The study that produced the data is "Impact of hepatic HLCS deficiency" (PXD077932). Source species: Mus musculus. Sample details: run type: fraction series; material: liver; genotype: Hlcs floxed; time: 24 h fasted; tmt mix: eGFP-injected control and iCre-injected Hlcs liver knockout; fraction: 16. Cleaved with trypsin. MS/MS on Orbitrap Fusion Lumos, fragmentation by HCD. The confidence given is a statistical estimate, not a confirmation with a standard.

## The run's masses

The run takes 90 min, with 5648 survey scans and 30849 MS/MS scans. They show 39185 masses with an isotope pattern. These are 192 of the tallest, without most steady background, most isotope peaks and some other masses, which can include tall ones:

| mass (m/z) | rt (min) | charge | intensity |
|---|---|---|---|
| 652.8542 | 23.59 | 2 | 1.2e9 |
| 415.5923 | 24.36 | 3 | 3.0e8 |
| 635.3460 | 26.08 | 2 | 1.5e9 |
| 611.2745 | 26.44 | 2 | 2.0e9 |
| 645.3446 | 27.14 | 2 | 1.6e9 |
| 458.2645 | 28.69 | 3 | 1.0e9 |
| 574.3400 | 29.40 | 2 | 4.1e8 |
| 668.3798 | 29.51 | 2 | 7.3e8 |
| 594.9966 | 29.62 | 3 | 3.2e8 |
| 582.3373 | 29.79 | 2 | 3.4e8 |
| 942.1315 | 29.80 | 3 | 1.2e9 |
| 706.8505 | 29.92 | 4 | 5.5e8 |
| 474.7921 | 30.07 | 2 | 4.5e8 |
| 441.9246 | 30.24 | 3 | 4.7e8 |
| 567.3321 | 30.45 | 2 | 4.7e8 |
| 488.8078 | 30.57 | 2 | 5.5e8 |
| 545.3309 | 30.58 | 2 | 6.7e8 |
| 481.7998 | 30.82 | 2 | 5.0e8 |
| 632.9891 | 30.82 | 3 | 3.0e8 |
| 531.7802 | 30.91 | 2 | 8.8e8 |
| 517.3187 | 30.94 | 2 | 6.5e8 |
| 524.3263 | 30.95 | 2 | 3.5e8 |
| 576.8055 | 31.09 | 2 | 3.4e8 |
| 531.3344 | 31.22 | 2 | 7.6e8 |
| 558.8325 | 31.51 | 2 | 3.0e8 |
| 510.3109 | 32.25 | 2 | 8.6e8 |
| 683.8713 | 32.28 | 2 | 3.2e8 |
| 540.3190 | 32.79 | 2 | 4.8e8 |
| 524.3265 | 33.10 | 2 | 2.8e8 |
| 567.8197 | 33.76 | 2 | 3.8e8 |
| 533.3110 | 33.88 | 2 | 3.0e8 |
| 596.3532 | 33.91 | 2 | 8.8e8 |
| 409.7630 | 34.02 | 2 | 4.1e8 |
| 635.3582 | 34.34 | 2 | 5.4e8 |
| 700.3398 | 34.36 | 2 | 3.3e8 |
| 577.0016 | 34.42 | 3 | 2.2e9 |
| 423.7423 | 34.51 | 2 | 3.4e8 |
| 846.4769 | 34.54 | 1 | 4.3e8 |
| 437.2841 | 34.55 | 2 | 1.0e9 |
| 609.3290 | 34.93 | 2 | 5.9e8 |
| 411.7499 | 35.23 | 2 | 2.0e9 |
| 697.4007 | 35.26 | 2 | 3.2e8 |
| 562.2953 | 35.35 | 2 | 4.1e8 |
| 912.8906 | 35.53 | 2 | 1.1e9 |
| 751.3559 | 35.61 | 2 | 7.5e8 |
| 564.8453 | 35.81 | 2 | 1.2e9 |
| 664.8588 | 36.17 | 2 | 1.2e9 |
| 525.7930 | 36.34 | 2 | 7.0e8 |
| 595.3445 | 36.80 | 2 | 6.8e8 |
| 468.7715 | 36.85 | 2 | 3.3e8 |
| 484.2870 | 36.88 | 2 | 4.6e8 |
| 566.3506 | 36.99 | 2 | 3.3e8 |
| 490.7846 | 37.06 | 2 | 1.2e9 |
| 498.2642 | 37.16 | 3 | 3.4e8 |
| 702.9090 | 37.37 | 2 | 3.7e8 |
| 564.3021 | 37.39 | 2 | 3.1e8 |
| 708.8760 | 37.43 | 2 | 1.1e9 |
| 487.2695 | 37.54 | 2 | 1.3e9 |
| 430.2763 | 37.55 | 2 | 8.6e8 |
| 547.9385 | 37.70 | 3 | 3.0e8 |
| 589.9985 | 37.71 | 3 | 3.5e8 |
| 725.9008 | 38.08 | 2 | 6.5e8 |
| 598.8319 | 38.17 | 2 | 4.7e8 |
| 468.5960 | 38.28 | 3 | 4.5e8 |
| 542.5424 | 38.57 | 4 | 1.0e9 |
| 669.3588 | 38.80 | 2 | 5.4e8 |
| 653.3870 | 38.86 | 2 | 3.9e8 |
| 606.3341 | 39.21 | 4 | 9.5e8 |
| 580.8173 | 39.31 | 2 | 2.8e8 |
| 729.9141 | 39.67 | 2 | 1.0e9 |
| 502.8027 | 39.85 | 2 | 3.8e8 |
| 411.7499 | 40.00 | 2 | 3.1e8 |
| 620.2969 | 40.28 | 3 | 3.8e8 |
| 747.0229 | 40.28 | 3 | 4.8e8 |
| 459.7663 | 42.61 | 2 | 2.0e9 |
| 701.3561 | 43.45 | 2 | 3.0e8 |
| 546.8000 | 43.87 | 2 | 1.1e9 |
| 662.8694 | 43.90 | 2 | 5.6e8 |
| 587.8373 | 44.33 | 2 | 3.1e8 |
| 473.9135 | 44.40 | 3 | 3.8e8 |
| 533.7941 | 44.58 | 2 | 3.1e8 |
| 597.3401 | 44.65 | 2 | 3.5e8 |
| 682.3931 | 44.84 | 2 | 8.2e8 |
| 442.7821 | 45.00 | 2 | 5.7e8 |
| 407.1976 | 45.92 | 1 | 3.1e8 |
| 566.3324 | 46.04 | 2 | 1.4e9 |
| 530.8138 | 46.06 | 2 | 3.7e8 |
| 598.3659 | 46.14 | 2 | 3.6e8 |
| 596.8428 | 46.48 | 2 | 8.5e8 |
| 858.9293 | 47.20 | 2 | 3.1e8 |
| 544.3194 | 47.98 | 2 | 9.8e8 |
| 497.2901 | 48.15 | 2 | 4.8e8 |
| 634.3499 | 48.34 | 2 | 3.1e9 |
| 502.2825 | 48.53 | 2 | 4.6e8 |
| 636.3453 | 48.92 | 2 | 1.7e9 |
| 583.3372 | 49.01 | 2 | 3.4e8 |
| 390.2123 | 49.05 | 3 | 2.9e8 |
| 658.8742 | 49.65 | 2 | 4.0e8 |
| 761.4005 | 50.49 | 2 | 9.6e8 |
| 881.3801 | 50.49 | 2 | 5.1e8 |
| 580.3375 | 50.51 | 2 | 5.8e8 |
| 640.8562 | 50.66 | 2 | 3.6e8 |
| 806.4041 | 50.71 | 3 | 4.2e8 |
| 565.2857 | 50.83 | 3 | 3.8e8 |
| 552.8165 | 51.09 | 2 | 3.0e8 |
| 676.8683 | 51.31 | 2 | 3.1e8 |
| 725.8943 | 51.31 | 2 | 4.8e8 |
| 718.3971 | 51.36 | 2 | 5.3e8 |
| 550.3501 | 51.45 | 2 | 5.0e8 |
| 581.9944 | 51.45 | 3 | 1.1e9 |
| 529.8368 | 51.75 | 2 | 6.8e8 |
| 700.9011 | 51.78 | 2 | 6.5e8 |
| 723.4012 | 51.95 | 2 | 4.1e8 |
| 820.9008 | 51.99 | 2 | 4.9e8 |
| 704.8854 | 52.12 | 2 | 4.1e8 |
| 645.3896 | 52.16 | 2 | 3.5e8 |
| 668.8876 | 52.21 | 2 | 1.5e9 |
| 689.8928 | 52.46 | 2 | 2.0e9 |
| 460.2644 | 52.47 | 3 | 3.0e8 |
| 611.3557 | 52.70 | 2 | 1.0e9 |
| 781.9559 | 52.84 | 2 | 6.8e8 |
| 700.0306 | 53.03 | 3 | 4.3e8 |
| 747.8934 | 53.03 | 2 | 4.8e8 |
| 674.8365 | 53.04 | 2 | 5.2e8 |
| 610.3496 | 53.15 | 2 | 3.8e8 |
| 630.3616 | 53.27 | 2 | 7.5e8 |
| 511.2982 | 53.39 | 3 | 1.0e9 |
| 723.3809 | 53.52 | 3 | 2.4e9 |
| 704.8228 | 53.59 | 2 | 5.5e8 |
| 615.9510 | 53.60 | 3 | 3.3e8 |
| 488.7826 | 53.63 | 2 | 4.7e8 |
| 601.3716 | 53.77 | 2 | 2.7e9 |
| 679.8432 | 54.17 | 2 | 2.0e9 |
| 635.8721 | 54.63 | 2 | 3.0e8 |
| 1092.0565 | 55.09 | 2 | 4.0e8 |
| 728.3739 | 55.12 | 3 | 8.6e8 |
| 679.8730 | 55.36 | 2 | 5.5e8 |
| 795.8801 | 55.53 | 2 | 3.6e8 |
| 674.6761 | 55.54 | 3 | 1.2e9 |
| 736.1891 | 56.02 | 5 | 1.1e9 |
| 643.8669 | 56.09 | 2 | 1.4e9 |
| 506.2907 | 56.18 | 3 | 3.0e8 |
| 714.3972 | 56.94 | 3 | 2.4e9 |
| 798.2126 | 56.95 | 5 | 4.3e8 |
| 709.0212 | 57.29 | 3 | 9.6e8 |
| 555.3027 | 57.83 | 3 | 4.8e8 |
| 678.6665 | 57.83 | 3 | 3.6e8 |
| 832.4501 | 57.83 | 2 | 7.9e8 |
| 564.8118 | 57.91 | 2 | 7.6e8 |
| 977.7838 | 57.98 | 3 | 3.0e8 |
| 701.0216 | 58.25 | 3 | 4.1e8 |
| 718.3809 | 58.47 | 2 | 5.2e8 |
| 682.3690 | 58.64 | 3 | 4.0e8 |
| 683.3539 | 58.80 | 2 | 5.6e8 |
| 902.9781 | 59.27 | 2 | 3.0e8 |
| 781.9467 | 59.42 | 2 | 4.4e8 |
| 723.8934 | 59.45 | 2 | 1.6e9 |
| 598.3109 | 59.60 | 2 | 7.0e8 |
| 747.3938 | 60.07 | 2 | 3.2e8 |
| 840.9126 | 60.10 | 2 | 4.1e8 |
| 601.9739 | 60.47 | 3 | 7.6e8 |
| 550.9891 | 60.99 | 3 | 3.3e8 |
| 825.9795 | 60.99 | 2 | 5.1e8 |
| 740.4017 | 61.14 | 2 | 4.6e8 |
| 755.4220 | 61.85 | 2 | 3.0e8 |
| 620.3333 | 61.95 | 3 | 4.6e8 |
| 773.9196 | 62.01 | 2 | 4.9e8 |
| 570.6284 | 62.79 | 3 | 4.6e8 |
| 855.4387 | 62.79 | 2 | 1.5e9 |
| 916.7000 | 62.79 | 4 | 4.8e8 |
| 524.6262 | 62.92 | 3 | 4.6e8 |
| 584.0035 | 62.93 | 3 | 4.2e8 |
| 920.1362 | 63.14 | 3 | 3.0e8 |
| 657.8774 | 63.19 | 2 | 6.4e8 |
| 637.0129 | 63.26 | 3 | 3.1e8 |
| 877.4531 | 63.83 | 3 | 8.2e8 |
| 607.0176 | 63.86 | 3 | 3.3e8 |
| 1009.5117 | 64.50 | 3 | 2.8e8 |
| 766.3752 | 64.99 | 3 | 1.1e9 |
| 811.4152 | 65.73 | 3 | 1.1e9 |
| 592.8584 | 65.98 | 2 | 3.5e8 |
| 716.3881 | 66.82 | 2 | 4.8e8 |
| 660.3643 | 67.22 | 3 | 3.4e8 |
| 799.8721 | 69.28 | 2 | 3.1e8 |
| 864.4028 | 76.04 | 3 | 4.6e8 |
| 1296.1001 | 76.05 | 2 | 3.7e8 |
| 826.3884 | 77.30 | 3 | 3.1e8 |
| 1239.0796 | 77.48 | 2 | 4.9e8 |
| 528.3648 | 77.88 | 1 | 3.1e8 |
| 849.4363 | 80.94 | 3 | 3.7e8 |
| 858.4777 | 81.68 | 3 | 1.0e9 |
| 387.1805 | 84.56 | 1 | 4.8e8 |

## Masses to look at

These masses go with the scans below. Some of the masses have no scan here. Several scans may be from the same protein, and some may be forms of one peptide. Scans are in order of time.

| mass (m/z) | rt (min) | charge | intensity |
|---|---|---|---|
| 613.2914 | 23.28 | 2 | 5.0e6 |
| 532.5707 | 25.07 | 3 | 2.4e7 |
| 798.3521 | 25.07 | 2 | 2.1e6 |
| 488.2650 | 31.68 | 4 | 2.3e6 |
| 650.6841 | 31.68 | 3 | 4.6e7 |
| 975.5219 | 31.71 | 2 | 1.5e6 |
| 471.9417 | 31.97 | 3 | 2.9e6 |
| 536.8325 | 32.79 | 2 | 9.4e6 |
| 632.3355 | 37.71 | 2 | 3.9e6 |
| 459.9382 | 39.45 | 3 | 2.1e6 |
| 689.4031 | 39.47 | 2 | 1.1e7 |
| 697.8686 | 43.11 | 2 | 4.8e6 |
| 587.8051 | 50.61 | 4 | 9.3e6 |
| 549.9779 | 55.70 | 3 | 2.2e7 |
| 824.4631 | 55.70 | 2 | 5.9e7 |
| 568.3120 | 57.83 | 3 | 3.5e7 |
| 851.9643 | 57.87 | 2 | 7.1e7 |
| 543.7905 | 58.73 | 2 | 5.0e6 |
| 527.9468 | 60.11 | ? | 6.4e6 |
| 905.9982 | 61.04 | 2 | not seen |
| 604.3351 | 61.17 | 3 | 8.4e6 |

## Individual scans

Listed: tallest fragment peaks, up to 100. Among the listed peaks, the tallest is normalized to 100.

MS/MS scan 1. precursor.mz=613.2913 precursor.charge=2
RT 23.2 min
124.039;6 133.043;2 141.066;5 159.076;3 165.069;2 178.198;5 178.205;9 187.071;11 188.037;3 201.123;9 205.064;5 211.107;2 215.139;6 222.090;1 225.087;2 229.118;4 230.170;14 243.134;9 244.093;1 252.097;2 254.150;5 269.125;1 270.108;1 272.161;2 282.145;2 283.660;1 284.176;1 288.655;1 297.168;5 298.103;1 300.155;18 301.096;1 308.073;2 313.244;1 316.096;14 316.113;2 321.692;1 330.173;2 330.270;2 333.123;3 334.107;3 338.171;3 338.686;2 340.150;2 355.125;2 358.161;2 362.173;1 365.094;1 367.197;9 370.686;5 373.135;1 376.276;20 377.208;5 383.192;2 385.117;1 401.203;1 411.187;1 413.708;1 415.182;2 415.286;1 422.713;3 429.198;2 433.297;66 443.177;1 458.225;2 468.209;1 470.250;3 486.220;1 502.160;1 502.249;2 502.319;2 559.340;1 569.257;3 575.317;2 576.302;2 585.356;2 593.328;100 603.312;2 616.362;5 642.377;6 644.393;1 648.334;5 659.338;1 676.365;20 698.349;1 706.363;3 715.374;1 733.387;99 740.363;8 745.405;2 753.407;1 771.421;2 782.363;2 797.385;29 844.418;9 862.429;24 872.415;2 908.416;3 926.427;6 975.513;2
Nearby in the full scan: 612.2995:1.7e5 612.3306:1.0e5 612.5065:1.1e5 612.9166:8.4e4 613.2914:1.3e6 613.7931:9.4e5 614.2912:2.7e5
Explained peaks: 376.28 (y1 +K[TMT6plex]); 433.30 (y2 +G); 593.33 (y3 +C[Carbamidomethyl]); 740.36 (y4 +M[Oxidation]); 370.69 (y4^2+); 797.39 (y5 +G); 926.43 (y6 +E); 187.07 (b2 +AD); 300.16 (b3 +L); 429.20 (b4 +E); 486.22 (b5 +G); 415.29 (y2-18); 575.32 (y3-18); 576.30 (y3-17); 676.37 (y4-64); 338.69 (y4-64^2+); 362.17 (y4-17^2+); 733.39 (y5-64); 862.43 (y6-64); 908.42 (y6-18); 975.51 (y7-64); 569.26 (y8-17^2+); 282.15 (b3-18); 411.19 (b4-18); 468.21 (b5-18); 159.08 (a2); 272.16 (a3); 401.20 (a4); 458.23 (a5); 201.12 (int(DL-28)); 205.06 (int(GM[Oxidation])); 215.14 (int(LE-28)); 229.12 (int(DL)); 243.13 (int(LE)); 308.07 (int(M[Oxidation]C[Carbamidomethyl])); 316.10 (int(EGM[Oxidation]-18)); 334.11 (int(EGM[Oxidation])); 340.15 (int(DLE-18)); 358.16 (int(DLE)); 365.09 (int(GM[Oxidation]C[Carbamidomethyl])); 415.18 (int(DLEG)); 133.04 (imm(C(cam))); 230.17 (cleaved tag)
Peptide matches:
1. ADLEGM[Oxidation]C[Carbamidomethyl]GK[TMT6plex] | 99%
Source protein: Xanthine dehydrogenase/oxidase (Xdh, Q00519)

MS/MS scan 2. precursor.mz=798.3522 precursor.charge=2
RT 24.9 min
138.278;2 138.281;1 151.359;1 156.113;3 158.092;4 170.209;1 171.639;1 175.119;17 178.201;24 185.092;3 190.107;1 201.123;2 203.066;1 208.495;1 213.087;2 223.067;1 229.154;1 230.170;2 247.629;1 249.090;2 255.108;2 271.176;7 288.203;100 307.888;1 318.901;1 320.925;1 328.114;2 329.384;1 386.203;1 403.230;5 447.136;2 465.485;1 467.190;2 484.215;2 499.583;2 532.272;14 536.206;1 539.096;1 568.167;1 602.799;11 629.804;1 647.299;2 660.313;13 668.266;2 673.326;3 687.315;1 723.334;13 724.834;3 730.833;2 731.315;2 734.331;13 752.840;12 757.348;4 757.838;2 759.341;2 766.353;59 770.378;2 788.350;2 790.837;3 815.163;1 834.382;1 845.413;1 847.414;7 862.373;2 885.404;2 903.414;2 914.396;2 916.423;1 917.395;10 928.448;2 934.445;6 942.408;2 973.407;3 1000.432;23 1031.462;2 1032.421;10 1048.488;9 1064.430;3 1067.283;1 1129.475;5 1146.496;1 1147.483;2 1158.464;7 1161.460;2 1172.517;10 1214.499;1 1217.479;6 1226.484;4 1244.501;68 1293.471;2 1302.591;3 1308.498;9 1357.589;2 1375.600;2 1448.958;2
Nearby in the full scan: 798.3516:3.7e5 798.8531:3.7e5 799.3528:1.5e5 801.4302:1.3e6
Explained peaks: 175.12 (y1 +R); 288.20 (y2 +L); 403.23 (y3 +D); 532.27 (y4 +E); 647.30 (y5 +D); 734.33 (y6 +S); 847.41 (y7 +L); 934.45 (y8 +S); 1048.49 (y9 +N); 602.80 (y10^2+ +R); 660.31 (y11^2+ +D); 724.83 (y12^2+ +E); 862.37 (b7); 1064.43 (b9 +SD); 1308.50 (b11 +ED); 158.09 (y1-17); 271.18 (y2-17); 386.20 (y3-17); 1031.46 (y9-17); 1302.59 (y11-17); 213.09 (b2-64); 328.11 (b3-64); 484.22 (b4-64); 885.40 (b8-64); 1000.43 (b9-64); 1129.48 (b10-64); 1244.50 (b11-64); 1357.59 (b12-64); 249.09 (a2); 834.38 (a7); 766.35 (precursor-64^2+); 447.14 (int(SDED))
Peptide matches:
1. M[Oxidation]EDRNSLSDEDLR | 99%
Source protein: Cytochrome P450 4A14 (Cyp4a14, O35728)

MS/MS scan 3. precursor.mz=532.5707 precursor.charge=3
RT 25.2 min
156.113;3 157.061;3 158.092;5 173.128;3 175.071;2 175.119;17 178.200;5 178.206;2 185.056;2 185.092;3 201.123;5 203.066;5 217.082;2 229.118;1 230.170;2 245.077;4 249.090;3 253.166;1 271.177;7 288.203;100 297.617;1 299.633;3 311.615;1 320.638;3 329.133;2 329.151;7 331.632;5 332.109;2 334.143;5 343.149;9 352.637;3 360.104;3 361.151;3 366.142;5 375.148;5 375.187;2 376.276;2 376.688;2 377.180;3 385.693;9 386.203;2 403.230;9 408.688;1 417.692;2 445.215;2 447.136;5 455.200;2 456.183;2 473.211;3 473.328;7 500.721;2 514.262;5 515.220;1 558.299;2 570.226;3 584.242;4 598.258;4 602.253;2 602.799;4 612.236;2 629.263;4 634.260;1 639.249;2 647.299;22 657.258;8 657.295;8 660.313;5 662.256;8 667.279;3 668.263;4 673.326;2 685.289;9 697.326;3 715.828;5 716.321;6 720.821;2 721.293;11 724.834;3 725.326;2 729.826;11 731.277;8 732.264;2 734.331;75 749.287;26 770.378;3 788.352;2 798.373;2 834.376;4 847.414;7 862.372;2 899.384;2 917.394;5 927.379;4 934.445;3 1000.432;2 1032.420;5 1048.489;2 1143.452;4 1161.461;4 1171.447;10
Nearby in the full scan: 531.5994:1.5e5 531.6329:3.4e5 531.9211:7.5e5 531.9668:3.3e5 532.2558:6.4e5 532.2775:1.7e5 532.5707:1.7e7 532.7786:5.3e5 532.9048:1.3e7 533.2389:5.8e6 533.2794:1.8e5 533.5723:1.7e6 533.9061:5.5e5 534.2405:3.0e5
The same neutral mass as scan 2, at another charge and at about the same time. Recurring here: scan 2's y5, y6, y7, y8, y9, y10^2+, y11^2+ and y12^2+.
Explained peaks: 175.12 (y1 +R); 288.20 (y2 +L); 403.23 (y3 +D); 647.30 (y5 +DE); 734.33 (y6 +S); 847.41 (y7 +L); 934.45 (y8 +S); 1048.49 (y9 +N); 602.80 (y10^2+ +R); 660.31 (y11^2+ +D); 724.83 (y12^2+ +E); 662.26 (b5); 331.63 (b5^2+); 749.29 (b6 +S); 375.15 (b6^2+); 862.37 (b7 +L); 158.09 (y1-17); 271.18 (y2-17); 386.20 (y3-17); 514.26 (y4-18); 716.32 (y6-18); 715.83 (y12-18^2+); 598.26 (b5-64); 685.29 (b6-64); 731.28 (b6-18); 732.26 (b6-17); 366.14 (b6-18^2+); 798.37 (b7-64); 1000.43 (b9-64); 249.09 (a2); 634.26 (a5); 721.29 (a6); 834.38 (a7); 173.13 (int(SL-28)); 175.07 (int(SD-28)); 185.06 (int(SD-18)); 201.12 (int(SL)); 203.07 (int(SD)); 217.08 (int(ED-28)); 229.12 (int(DL)); 245.08 (int(ED)); 332.11 (int(SDE)); 360.10 (int(DED)); 447.14 (int(SDED)); 473.21 (int(DRNS)); 515.22 (int(EDRN))
Peptide matches:
1. M[Oxidation]EDRNSLSDEDLR | 99%
Source protein: Cytochrome P450 4A14 (Cyp4a14, O35728)

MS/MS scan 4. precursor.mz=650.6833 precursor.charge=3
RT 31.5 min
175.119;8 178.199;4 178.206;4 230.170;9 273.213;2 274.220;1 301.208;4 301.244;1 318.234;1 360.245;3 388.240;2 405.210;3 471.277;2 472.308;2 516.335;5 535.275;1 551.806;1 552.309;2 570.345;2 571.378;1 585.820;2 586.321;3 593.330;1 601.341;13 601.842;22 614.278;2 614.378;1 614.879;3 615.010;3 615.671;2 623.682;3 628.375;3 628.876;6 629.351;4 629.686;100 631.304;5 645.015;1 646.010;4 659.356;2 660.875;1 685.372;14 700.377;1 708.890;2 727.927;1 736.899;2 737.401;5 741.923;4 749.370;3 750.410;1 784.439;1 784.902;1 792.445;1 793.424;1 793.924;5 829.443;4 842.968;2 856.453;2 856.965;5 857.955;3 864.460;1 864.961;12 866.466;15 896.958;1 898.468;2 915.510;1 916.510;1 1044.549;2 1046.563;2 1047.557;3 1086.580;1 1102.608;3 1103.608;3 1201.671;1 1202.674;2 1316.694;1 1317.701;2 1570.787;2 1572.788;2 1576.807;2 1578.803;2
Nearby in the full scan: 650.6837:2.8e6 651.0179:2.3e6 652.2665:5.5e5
Explained peaks: 175.12 (y1 +R); 405.21 (y3 +TE); 631.30 (y5 +PE); 1102.61 (y8 +GGK[TMT6plex]); 551.81 (y8^2+); 1201.67 (y9 +V); 601.34 (y9^2+); 1316.69 (y10 +D); 301.21 (b1 +[TMT6plex]-A); 388.24 (b2 +S); 535.28 (b3 +M[Oxidation]); 749.37 (b5 +VD); 614.28 (y5-17); 471.28 (b3-64); 570.35 (b4-64); 685.37 (b5-64); 784.44 (b6-64); 273.21 (a1); 360.25 (a2); 629.35 (precursor-64^3+); 230.17 (cleaved tag); 1103.61 (y8 isotope)
Peptide matches:
1. [TMT6plex]-ASM[Oxidation]VDVGGK[TMT6plex]PETER | 99%
Source protein: Molybdenum cofactor biosynthesis protein 1 (Mocs1, Q5RKZ7)

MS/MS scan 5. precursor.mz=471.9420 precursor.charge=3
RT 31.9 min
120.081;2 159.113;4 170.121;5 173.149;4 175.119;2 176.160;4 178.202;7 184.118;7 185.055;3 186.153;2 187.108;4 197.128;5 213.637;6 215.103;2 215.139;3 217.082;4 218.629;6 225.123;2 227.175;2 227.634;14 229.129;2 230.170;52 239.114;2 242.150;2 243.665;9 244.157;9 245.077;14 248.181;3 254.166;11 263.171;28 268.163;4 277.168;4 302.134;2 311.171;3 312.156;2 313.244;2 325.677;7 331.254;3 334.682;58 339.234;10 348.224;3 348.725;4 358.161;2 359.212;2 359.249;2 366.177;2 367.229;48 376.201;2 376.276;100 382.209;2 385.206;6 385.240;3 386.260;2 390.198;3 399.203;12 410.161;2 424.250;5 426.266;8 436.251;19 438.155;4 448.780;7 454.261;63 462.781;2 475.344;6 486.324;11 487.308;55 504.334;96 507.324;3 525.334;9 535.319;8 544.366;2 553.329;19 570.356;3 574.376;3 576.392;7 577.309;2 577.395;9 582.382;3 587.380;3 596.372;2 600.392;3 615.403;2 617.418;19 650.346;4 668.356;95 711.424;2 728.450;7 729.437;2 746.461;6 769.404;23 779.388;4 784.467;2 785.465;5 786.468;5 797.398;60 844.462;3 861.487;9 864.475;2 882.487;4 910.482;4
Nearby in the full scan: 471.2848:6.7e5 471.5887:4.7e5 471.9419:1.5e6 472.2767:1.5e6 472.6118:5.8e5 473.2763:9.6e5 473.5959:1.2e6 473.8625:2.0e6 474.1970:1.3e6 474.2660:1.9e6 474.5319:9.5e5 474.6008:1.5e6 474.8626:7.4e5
Explained peaks: 376.28 (y1 +K[TMT6plex]); 504.33 (y2 +Q); 617.42 (y3 +L); 746.46 (y4 +E); 861.49 (y5 +D); 367.23 (b1 +[TMT6plex]-H); 184.12 (b1^2+); 454.26 (b2 +S); 227.63 (b2^2+); 553.33 (b3 +V); 277.17 (b3^2+); 668.36 (b4 +D); 334.68 (b4^2+); 797.40 (b5 +E); 399.20 (b5^2+); 910.48 (b6 +L); 359.25 (y1-17); 486.32 (y2-18); 487.31 (y2-17); 244.16 (y2-17^2+); 600.39 (y3-17); 728.45 (y4-18); 729.44 (y4-17); 844.46 (y5-17); 436.25 (b2-18); 218.63 (b2-18^2+); 535.32 (b3-18); 268.16 (b3-18^2+); 650.35 (b4-18); 325.68 (b4-18^2+); 779.39 (b5-18); 390.20 (b5-18^2+); 339.23 (a1); 426.27 (a2); 525.33 (a3); 769.40 (a5); 882.49 (a6); 159.11 (int(SV-28)); 187.11 (int(SV)); 215.10 (int(VD)); 217.08 (int(DE-28)); 242.15 (int(LQ)); 245.08 (int(DE)); 302.13 (int(SVD)); 358.16 (int(DEL)); 230.17 (cleaved tag)
Peptide matches:
1. [TMT6plex]-HSVDELQK[TMT6plex] | 99%
Source protein: Shootin-1 (Shtn1, Q8K2Q9)

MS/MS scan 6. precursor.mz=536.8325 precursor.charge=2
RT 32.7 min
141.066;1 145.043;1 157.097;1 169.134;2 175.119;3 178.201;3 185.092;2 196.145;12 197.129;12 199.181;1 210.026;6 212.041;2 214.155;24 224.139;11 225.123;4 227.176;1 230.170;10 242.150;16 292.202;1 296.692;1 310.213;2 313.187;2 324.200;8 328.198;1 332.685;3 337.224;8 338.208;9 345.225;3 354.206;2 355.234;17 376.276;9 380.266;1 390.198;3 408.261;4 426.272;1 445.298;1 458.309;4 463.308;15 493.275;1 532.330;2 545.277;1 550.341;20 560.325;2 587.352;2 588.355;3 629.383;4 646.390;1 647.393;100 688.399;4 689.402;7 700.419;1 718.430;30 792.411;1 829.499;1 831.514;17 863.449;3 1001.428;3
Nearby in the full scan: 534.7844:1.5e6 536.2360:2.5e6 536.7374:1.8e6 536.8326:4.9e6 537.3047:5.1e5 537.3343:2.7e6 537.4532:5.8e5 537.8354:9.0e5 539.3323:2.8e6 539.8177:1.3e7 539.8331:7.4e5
Explained peaks: 376.28 (y1 +K[TMT6plex]); 463.31 (y2 +S); 550.34 (y3 +S); 647.39 (y4 +P); 324.20 (y4^2+); 718.43 (y5 +A); 831.51 (y6 +L); 242.15 (b2 +QL); 355.23 (b3 +L); 426.27 (b4 +A); 445.30 (y2-18); 532.33 (y3-18); 629.38 (y4-18); 700.42 (y5-18); 224.14 (b2-18); 225.12 (b2-17); 337.22 (b3-18); 338.21 (b3-17); 408.26 (b4-18); 214.16 (a2); 157.10 (int(PS-28)); 185.09 (int(PS)); 199.18 (int(LL-28)); 227.18 (int(LL)); 230.17 (cleaved tag)
Peptide matches:
1. QLLAPSSK[TMT6plex] | 99%
Source protein: Putative helicase MOV-10 (Mov10, P23249)

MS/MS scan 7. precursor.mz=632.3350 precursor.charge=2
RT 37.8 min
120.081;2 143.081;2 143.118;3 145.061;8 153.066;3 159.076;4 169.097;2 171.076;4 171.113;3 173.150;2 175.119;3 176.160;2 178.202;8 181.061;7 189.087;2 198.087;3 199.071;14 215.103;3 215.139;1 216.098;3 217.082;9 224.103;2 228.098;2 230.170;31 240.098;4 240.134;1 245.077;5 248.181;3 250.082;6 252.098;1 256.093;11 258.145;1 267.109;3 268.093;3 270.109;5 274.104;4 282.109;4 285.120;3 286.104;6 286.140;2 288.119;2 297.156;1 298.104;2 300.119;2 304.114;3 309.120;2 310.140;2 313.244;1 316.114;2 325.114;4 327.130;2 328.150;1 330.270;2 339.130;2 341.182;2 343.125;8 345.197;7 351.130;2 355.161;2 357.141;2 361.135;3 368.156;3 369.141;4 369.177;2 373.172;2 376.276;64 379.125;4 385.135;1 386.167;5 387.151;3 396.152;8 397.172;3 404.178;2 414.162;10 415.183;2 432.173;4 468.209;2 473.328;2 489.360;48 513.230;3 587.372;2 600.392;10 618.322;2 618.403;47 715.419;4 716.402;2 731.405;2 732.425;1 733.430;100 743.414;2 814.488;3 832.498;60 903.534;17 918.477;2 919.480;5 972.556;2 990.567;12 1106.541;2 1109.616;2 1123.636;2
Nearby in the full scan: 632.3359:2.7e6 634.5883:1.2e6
Explained peaks: 376.28 (y1 +K[TMT6plex]); 489.36 (y2 +L); 618.40 (y3 +E); 733.43 (y4 +D); 832.50 (y5 +V); 903.53 (y6 +A); 990.57 (y7 +S); 145.06 (b2 +GS); 274.10 (b3 +E); 361.14 (b4 +S); 432.17 (b5 +A); 600.39 (y3-18); 715.42 (y4-18); 716.40 (y4-17); 814.49 (y5-18); 972.56 (y7-18); 256.09 (b3-18); 343.13 (b4-18); 414.16 (b5-18); 513.23 (b6-18); 404.18 (a5); 143.12 (int(AV-28)); 159.08 (int(SA)); 171.11 (int(AV)); 189.09 (int(SE-28)); 199.07 (int(SE-18)); 215.10 (int(VD)); 217.08 (int(SE)); 240.13 (int(SAV-18)); 245.08 (int(DE)); 258.15 (int(SAV)); 270.11 (int(ESA-18)); 286.10 (int(SES-18)); 286.14 (int(AVD)); 288.12 (int(ESA)); 304.11 (int(SES)); 373.17 (int(SAVD)); 415.18 (int(AVDE)); 230.17 (cleaved tag)
Peptide matches:
1. GSESAVDELK[TMT6plex] | 99%
Source protein: Shootin-1 (Shtn1, Q8K2Q9)

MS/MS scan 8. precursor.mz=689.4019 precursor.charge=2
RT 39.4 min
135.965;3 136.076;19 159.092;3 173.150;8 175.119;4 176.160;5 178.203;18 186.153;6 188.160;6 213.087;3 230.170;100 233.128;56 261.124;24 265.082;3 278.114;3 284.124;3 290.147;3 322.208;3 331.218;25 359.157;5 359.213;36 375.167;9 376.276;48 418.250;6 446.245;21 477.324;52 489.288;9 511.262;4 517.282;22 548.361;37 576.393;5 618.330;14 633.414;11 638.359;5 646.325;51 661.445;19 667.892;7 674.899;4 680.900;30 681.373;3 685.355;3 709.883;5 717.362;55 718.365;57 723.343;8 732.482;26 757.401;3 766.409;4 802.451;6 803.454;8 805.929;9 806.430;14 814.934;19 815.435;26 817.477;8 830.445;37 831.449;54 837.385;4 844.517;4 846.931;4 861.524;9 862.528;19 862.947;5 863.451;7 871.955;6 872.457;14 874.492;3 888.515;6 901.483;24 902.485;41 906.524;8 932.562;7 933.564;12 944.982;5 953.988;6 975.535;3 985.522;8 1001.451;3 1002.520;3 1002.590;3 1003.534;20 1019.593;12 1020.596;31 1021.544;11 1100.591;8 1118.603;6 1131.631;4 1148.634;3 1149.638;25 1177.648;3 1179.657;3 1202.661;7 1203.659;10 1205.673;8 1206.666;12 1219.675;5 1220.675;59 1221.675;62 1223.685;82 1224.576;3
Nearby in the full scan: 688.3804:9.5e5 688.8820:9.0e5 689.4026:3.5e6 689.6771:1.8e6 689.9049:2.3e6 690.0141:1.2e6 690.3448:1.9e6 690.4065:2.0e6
Explained peaks: 376.28 (y1 +K[TMT6plex]); 477.32 (y2 +T); 548.36 (y3 +A); 661.45 (y4 +L); 732.48 (y5 +A); 861.52 (y6 +E); 932.56 (y7 +A); 1019.59 (y8 +S); 359.21 (b1 +[TMT6plex]-E); 446.25 (b2 +S); 517.28 (b3 +A); 646.33 (b4 +E); 717.36 (b5 +A); 830.45 (b6 +L); 901.48 (b7 +A); 331.22 (a1); 418.25 (a2); 489.29 (a3); 618.33 (a4); 802.45 (a6); 359.16 (int(SAEA)); 230.17 (cleaved tag)
Peptide matches:
1. [TMT6plex]-ESAEALATK[TMT6plex] | 99%
Source protein: Shootin-1 (Shtn1, Q8K2Q9)

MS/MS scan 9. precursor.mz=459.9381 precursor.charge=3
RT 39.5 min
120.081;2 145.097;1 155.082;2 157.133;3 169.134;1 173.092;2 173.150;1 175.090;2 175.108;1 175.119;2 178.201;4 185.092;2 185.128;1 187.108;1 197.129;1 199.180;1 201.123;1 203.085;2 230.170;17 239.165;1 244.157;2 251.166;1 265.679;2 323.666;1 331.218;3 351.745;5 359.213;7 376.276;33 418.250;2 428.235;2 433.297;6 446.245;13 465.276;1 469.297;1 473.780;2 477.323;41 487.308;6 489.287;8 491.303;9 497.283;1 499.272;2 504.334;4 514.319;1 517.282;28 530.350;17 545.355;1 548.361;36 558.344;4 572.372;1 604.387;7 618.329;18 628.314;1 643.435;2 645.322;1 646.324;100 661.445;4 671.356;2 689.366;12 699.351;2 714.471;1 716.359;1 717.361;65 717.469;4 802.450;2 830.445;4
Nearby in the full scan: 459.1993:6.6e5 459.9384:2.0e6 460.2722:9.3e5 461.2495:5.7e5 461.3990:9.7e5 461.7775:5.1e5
Same neutral mass as scan 8, at another charge and at about the same time. Recurring here: that scan's b3, b4, b5, b6, y1, y2, y3 and y4.
Explained peaks: 376.28 (y1 +K[TMT6plex]); 477.32 (y2 +T); 239.17 (y2^2+); 548.36 (y3 +A); 661.45 (y4 +L); 359.21 (b1 +[TMT6plex]-E); 446.25 (b2 +S); 517.28 (b3 +A); 646.32 (b4 +E); 717.36 (b5 +A); 830.45 (b6 +L); 530.35 (y3-18); 265.68 (y3-18^2+); 643.44 (y4-18); 714.47 (y5-18); 428.24 (b2-18); 499.27 (b3-18); 628.31 (b4-18); 699.35 (b5-18); 331.22 (a1); 418.25 (a2); 489.29 (a3); 618.33 (a4); 689.37 (a5); 802.45 (a6); 145.10 (int(AT-28)); 155.08 (int(AT-18)); 157.13 (int(AL-28)); 173.09 (int(AT)); 185.13 (int(AL)); 230.17 (cleaved tag)
Peptide matches:
1. [TMT6plex]-ESAEALATK[TMT6plex] | 99%
Source protein: Shootin-1 (Shtn1, Q8K2Q9)

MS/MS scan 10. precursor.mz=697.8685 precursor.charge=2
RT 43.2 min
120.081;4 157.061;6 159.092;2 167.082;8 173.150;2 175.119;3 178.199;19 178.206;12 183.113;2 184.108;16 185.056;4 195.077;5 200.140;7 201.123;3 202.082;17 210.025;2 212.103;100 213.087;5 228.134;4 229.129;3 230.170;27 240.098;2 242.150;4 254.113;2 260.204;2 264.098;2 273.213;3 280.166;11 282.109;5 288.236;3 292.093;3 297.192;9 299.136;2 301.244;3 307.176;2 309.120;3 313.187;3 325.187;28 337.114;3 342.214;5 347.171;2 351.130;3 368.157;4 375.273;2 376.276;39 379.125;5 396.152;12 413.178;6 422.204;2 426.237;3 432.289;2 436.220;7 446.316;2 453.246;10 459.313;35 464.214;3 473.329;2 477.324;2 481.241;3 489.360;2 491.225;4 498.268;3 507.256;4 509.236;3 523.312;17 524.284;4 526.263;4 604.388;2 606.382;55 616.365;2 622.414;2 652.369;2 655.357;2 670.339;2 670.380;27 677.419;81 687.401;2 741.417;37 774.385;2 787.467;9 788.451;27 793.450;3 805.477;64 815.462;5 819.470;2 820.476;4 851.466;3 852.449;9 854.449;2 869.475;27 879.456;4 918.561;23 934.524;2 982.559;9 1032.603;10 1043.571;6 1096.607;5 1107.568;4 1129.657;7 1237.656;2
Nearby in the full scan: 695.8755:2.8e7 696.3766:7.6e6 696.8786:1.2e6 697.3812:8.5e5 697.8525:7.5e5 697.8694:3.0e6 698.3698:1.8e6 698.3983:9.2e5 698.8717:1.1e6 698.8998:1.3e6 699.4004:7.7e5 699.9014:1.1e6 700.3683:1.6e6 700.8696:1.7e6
Explained peaks: 376.28 (y1 +K[TMT6plex]); 523.31 (y2 +M[Oxidation]); 670.38 (y3 +F); 741.42 (y4 +A); 869.48 (y5 +Q); 982.56 (y6 +I); 1096.61 (y7 +N); 202.08 (b2 +SN); 299.14 (b3 +P); 413.18 (b4 +N); 526.26 (b5 +I); 459.31 (y2-64); 606.38 (y3-64); 652.37 (y3-18); 677.42 (y4-64); 805.48 (y5-64); 852.45 (y5-17); 918.56 (y6-64); 1032.60 (y7-64); 1129.66 (y8-64); 185.06 (b2-17); 282.11 (b3-17); 396.15 (b4-17); 509.24 (b5-17); 498.27 (a5); 313.19 (int(IQA)); 325.19 (int(PNI)); 347.17 (int(QAF)); 453.25 (int(PNIQ)); 524.28 (int(PNIQA)); 120.08 (imm(F)); 230.17 (cleaved tag)
Peptide matches:
1. SNPNIQAFM[Oxidation]K[TMT6plex] | 99%
Source protein: Beta-hexosaminidase subunit alpha (Hexa, P29416)

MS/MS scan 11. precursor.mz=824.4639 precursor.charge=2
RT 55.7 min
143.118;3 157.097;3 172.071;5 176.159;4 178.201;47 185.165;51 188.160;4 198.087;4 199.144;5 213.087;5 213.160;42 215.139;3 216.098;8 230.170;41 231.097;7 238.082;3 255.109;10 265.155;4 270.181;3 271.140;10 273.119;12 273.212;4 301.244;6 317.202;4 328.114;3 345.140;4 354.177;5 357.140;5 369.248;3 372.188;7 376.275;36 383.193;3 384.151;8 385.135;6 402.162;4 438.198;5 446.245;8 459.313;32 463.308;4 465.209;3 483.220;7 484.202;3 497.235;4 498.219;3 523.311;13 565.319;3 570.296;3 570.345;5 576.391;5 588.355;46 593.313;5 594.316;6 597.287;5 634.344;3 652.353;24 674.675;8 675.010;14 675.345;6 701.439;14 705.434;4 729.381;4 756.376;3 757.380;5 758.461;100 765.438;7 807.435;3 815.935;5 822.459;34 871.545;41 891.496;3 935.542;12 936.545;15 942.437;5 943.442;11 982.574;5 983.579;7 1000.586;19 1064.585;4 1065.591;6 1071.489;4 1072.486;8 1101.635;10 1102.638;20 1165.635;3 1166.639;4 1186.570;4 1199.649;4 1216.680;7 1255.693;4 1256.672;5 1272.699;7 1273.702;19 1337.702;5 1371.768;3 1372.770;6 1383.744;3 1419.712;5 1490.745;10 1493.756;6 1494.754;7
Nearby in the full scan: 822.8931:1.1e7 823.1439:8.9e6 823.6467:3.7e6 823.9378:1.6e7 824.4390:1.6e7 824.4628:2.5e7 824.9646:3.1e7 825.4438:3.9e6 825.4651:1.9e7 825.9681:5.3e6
Explained peaks: 376.28 (y1 +K[TMT6plex]); 523.31 (y2 +M[Oxidation]); 652.35 (y3 +E); 765.44 (y4 +I); 822.46 (y5 +G); 935.54 (y6 +I); 1064.59 (y7 +E); 1165.64 (y8 +T); 213.16 (b2 +LV); 369.25 (b4 +VG); 459.31 (y2-64); 588.36 (y3-64); 634.34 (y3-18); 701.44 (y4-64); 758.46 (y5-64); 871.55 (y6-64); 1000.59 (y7-64); 1101.64 (y8-64); 1272.70 (y10-64); 1371.77 (y11-64); 185.17 (a2); 255.11 (int(GNT-18)); 271.14 (int(VGN)); 273.12 (int(GNT)); 345.14 (int(NTE)); 372.19 (int(VGNT)); 402.16 (int(GNTE)); 230.17 (cleaved tag); 1166.64 (y8 isotope)
Peptide matches:
1. LVVGNTEIGIEM[Oxidation]K[TMT6plex] | 99%
Source protein: Xanthine dehydrogenase/oxidase (Xdh, Q00519)

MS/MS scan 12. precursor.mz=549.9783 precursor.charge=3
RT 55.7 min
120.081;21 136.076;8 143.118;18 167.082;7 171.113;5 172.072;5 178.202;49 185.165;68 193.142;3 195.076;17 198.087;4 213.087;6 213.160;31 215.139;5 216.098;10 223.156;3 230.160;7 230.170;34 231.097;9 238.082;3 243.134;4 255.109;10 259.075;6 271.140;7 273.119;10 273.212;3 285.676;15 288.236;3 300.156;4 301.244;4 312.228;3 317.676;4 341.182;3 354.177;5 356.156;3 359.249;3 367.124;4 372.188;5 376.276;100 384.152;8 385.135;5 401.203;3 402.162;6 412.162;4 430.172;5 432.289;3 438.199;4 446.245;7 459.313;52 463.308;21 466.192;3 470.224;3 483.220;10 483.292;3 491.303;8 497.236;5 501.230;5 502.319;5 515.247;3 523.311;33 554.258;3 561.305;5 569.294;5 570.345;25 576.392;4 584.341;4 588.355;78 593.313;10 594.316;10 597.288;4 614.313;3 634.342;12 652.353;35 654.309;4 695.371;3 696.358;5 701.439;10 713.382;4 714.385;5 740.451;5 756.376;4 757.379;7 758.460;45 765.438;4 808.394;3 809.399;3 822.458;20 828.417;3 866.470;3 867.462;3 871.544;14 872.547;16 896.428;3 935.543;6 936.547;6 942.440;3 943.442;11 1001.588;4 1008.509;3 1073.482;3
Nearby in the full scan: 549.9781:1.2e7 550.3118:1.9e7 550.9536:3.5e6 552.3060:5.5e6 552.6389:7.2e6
Same neutral mass as scan 11, in a different charge state and at about the same time. Shared peaks include that scan's b2, y1, y2, y3, y4, y5 and y6.
Explained peaks: 376.28 (y1 +K[TMT6plex]); 523.31 (y2 +M[Oxidation]); 652.35 (y3 +E); 765.44 (y4 +I); 822.46 (y5 +G); 935.54 (y6 +I); 213.16 (b2 +LV); 312.23 (b3 +V); 483.29 (b5 +GN); 584.34 (b6 +T); 713.38 (b7 +E); 359.25 (y1-17); 459.31 (y2-64); 588.36 (y3-64); 634.34 (y3-18); 317.68 (y3-18^2+); 701.44 (y4-64); 758.46 (y5-64); 871.54 (y6-64); 695.37 (b7-18); 696.36 (b7-17); 185.17 (a2); 255.11 (int(GNT-18)); 271.14 (int(VGN)); 273.12 (int(GNT)); 300.16 (int(EIG)); 372.19 (int(VGNT)); 401.20 (int(TEIG)); 402.16 (int(GNTE)); 230.17 (cleaved tag); 872.55 (y6-64 isotope); 936.55 (y6 isotope)
Peptide matches:
1. LVVGNTEIGIEM[Oxidation]K[TMT6plex] | 99%
Source protein: Xanthine dehydrogenase/oxidase (Xdh, Q00519)

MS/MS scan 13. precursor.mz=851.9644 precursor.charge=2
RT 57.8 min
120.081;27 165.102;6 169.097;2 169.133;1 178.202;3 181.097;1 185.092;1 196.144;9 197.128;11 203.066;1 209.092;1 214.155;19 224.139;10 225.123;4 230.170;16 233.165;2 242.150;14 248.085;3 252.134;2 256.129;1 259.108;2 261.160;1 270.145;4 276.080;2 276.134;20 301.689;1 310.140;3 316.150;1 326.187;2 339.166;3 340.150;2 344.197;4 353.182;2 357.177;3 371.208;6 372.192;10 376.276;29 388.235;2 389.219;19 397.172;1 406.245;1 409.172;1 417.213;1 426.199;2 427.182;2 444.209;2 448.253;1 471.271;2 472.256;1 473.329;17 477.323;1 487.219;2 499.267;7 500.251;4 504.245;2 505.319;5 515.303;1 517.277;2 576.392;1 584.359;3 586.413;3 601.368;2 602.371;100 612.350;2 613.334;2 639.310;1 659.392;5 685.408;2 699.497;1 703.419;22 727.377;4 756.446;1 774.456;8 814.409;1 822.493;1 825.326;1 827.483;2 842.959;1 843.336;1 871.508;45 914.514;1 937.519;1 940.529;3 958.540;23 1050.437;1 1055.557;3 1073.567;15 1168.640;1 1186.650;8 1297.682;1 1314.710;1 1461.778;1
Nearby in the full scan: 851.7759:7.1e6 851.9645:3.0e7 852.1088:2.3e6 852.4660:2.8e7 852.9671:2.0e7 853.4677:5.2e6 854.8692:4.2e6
Explained peaks: 376.28 (y1 +K[TMT6plex]); 505.32 (y2 +E); 602.37 (y3 +P); 703.42 (y4 +T); 774.46 (y5 +A); 871.51 (y6 +P); 958.54 (y7 +S); 1073.57 (y8 +D); 1186.65 (y9 +L); 1314.71 (y10 +Q); 1461.78 (y11 +F); 242.15 (b2 +QL); 389.22 (b3 +F); 517.28 (b4 +Q); 584.36 (y3-18); 685.41 (y4-18); 756.45 (y5-18); 940.53 (y7-18); 1055.56 (y8-18); 1168.64 (y9-18); 1297.68 (y10-17); 224.14 (b2-18); 225.12 (b2-17); 371.21 (b3-18); 372.19 (b3-17); 499.27 (b4-18); 500.25 (b4-17); 612.35 (b5-18); 613.33 (b5-17); 727.38 (b6-18); 814.41 (b7-18); 214.16 (a2); 842.96 (precursor-18^2+); 169.10 (int(PA)); 185.09 (int(SP)); 203.07 (int(DS)); 233.17 (int(LF-28)); 252.13 (int(PAT-18)); 256.13 (int(SPA)); 261.16 (int(LF)); 270.15 (int(PAT)); 276.13 (int(FQ)); 316.15 (int(LDS)); 357.18 (int(QLD)); 444.21 (int(QLDS)); 504.25 (int(FQLD)); 120.08 (imm(F)); 230.17 (cleaved tag)
Peptide matches:
1. QLFQLDSPATPEK[TMT6plex] | 99%
Source protein: Xanthine dehydrogenase/oxidase (Xdh, Q00519)

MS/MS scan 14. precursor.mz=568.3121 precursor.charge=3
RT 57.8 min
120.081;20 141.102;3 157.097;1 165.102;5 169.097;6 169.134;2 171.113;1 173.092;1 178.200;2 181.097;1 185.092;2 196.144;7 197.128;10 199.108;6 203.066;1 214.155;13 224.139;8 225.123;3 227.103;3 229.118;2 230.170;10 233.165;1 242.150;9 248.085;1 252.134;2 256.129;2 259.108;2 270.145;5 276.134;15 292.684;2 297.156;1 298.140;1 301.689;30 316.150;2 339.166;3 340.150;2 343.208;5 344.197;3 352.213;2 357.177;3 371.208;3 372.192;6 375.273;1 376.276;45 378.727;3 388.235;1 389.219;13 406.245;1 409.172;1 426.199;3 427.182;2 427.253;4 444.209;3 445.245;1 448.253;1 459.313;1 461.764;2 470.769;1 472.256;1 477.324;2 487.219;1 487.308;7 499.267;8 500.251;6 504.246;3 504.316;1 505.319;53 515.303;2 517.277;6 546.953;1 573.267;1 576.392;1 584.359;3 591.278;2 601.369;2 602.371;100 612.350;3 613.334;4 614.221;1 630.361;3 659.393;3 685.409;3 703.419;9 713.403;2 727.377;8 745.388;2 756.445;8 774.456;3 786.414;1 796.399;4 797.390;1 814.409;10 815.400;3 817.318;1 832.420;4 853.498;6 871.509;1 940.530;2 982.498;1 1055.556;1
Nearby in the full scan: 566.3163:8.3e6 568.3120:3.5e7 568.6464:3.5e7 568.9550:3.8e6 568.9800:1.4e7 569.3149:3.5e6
Same neutral mass as scan 13, in a different charge state and at about the same time. Shared peaks include scan 13's b3, b4, y1, y2, y3, y4, y5 and y6.
Explained peaks: 376.28 (y1 +K[TMT6plex]); 505.32 (y2 +E); 602.37 (y3 +P); 301.69 (y3^2+); 703.42 (y4 +T); 352.21 (y4^2+); 774.46 (y5 +A); 871.51 (y6 +P); 242.15 (b2 +QL); 389.22 (b3 +F); 517.28 (b4 +Q); 630.36 (b5 +L); 745.39 (b6 +D); 832.42 (b7 +S); 487.31 (y2-18); 584.36 (y3-18); 292.68 (y3-18^2+); 685.41 (y4-18); 343.21 (y4-18^2+); 756.45 (y5-18); 378.73 (y5-18^2+); 853.50 (y6-18); 427.25 (y6-18^2+); 940.53 (y7-18); 470.77 (y7-18^2+); 1055.56 (y8-18); 224.14 (b2-18); 225.12 (b2-17); 371.21 (b3-18); 372.19 (b3-17); 499.27 (b4-18); 500.25 (b4-17); 612.35 (b5-18); 613.33 (b5-17); 727.38 (b6-18); 814.41 (b7-18); 815.40 (b7-17); 982.50 (b9-18); 214.16 (a2); 141.10 (int(PA-28)); 157.10 (int(SP-28)); 169.10 (int(PA)); 171.11 (int(TP-28)); 173.09 (int(AT)); 181.10 (int(TP-18)); 185.09 (int(SP)); 199.11 (int(TP)); 203.07 (int(DS)); 227.10 (int(PE)); 229.12 (int(LD)); 252.13 (int(PAT-18)); 256.13 (int(SPA)); 270.15 (int(PAT)); 276.13 (int(FQ)); 298.14 (int(LDS-18)); 316.15 (int(LDS)); 357.18 (int(QLD)); 444.21 (int(QLDS)); 504.25 (int(FQLD)); 120.08 (imm(F)); 230.17 (cleaved tag)
Peptide matches:
1. QLFQLDSPATPEK[TMT6plex] | 99%
Source protein: Xanthine dehydrogenase/oxidase (Xdh, Q00519)

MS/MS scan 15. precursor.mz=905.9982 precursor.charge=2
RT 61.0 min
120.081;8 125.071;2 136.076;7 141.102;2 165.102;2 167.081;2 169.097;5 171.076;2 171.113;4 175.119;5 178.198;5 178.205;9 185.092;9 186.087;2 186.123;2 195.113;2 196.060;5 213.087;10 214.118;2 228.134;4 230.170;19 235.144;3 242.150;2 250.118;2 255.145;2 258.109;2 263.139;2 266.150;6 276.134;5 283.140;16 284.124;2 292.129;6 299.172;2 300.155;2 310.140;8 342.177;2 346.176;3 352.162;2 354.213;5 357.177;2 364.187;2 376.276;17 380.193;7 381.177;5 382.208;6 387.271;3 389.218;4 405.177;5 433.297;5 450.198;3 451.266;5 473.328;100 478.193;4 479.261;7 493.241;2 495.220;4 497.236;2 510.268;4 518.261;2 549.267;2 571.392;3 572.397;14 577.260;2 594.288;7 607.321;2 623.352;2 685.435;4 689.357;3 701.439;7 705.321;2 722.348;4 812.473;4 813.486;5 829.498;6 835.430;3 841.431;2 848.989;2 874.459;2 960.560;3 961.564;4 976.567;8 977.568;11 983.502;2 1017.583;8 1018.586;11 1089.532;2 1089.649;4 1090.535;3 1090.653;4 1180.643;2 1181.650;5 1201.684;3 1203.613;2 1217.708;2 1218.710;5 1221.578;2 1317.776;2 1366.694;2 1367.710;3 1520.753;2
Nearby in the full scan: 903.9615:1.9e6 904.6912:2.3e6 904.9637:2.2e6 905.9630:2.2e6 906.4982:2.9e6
Explained peaks: 376.28 (y1 +K[TMT6plex]); 473.33 (y2 +P); 572.40 (y3 +V); 701.44 (y4 +E); 829.50 (y5 +Q); 976.57 (y6 +F); 1089.65 (y7 +L); 1217.71 (y8 +Q); 213.09 (b2 +DP); 310.14 (b3 +P); 381.18 (b4 +A); 495.22 (b5 +N); 594.29 (b6 +V); 722.35 (b7 +Q); 835.43 (b8 +L); 812.47 (y5-17); 292.13 (b3-18); 478.19 (b5-17); 577.26 (b6-17); 705.32 (b7-17); 1221.58 (b11-18); 185.09 (a2); 141.10 (int(PA-28)); 169.10 (int(PA)); 186.09 (int(AN)); 186.12 (int(NV-28)); 195.11 (int(PP)); 214.12 (int(NV)); 228.13 (int(VQ)); 242.15 (int(QL)); 258.11 (int(QE)); 266.15 (int(PPA)); 276.13 (int(FQ)); 283.14 (int(PAN)); 342.18 (int(NVQ)); 357.18 (int(QEV)); 380.19 (int(PPAN)); 382.21 (int(PANV)); 389.22 (int(QLF)); 405.18 (int(FQE)); 479.26 (int(PPANV)); 510.27 (int(PANVQ)); 518.26 (int(LFQE)); 607.32 (int(PPANVQ)); 623.35 (int(PANVQL)); 120.08 (imm(F)); 230.17 (cleaved tag); 1090.65 (y7 isotope)
Peptide matches:
1. DPPANVQLFQEVPK[TMT6plex] | 99%
Source protein: Xanthine dehydrogenase/oxidase (Xdh, Q00519)

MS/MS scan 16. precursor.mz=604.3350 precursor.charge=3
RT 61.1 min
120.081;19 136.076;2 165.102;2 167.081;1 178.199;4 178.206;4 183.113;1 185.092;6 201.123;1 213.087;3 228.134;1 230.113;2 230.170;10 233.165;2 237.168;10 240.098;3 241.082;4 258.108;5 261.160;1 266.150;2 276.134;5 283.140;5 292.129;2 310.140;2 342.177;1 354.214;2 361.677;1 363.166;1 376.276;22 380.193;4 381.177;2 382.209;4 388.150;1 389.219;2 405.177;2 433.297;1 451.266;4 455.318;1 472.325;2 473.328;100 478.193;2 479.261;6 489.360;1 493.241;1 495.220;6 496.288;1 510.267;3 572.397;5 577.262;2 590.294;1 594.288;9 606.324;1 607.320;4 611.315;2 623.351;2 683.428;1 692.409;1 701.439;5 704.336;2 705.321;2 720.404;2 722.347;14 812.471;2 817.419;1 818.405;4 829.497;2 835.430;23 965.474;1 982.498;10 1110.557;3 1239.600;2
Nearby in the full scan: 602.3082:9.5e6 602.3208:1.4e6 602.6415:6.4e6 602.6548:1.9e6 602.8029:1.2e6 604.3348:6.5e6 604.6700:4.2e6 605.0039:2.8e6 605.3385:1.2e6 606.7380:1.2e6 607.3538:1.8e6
Same neutral mass as scan 15, at another charge and at about the same time. Recurring here: that scan's b6, b7, b8, y1, y2, y3, y4 and y5.
Explained peaks: 376.28 (y1 +K[TMT6plex]); 473.33 (y2 +P); 237.17 (y2^2+); 572.40 (y3 +V); 701.44 (y4 +E); 829.50 (y5 +Q); 213.09 (b2 +DP); 310.14 (b3 +P); 381.18 (b4 +A); 495.22 (b5 +N); 594.29 (b6 +V); 722.35 (b7 +Q); 835.43 (b8 +L); 982.50 (b9 +F); 1110.56 (b10 +Q); 1239.60 (b11 +E); 455.32 (y2-18); 683.43 (y4-18); 812.47 (y5-17); 292.13 (b3-18); 363.17 (b4-18); 478.19 (b5-17); 577.26 (b6-17); 704.34 (b7-18); 705.32 (b7-17); 817.42 (b8-18); 818.41 (b8-17); 965.47 (b9-17); 185.09 (a2); 228.13 (int(VQ)); 230.11 (int(QE-28)); 233.17 (int(LF-28)); 240.10 (int(QE-18)); 258.11 (int(QE)); 261.16 (int(LF)); 266.15 (int(PPA)); 276.13 (int(FQ)); 283.14 (int(PAN)); 342.18 (int(NVQ)); 380.19 (int(PPAN)); 382.21 (int(PANV)); 389.22 (int(QLF)); 405.18 (int(FQE)); 479.26 (int(PPANV)); 510.27 (int(PANVQ)); 607.32 (int(PPANVQ)); 623.35 (int(PANVQL)); 120.08 (imm(F)); 230.17 (cleaved tag)
Peptide matches:
1. DPPANVQLFQEVPK[TMT6plex] | 99%
Source protein: Xanthine dehydrogenase/oxidase (Xdh, Q00519)

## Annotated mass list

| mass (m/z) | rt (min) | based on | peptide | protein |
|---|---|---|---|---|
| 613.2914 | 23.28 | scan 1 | ADLEGM[Oxidation]C[Carbamidomethyl]GK[TMT6plex] | Xdh |
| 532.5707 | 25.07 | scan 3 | M[Oxidation]EDRNSLSDEDLR | Cyp4a14 |
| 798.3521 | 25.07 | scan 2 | M[Oxidation]EDRNSLSDEDLR | Cyp4a14 |
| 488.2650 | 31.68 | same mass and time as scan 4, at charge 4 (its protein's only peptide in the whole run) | [TMT6plex]-ASM[Oxidation]VDVGGK[TMT6plex]PETER | Mocs1 (rests on one peptide) |
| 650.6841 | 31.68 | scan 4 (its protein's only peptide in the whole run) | [TMT6plex]-ASM[Oxidation]VDVGGK[TMT6plex]PETER | Mocs1 (rests on one peptide) |
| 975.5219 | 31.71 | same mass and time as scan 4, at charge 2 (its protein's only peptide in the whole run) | [TMT6plex]-ASM[Oxidation]VDVGGK[TMT6plex]PETER | Mocs1 (rests on one peptide) |
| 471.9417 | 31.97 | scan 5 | [TMT6plex]-HSVDELQK[TMT6plex] | Shtn1 |
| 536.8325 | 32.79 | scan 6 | QLLAPSSK[TMT6plex] | Mov10 |
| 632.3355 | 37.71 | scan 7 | GSESAVDELK[TMT6plex] | Shtn1 |
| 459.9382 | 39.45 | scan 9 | [TMT6plex]-ESAEALATK[TMT6plex] | Shtn1 |
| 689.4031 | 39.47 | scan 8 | [TMT6plex]-ESAEALATK[TMT6plex] | Shtn1 |
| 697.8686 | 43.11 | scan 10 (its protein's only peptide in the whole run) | SNPNIQAFM[Oxidation]K[TMT6plex] | Hexa (rests on one peptide) |
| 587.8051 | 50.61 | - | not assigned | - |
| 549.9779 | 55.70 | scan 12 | LVVGNTEIGIEM[Oxidation]K[TMT6plex] | Xdh |
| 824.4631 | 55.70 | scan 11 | LVVGNTEIGIEM[Oxidation]K[TMT6plex] | Xdh |
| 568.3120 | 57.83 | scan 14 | QLFQLDSPATPEK[TMT6plex] | Xdh |
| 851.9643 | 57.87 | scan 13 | QLFQLDSPATPEK[TMT6plex] | Xdh |
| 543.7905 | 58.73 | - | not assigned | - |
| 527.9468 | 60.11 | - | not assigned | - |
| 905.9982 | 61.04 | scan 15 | DPPANVQLFQEVPK[TMT6plex] | Xdh |
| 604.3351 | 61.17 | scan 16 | DPPANVQLFQEVPK[TMT6plex] | Xdh |

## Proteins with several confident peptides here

- Scans 1, 11, 12, 13, 14, 15 and 16: 4 peptides of Xanthine dehydrogenase/oxidase (Xdh, Q00519). These scans cover residues 259-271, 532-540, 555-568 and 1295-1307 of its 1335 residues.
- Scans 5, 7, 8 and 9: 3 peptides of Shootin-1 (Shtn1, Q8K2Q9). These scans cover residues 81-89, 336-343 and 441-450 of its 631 residues.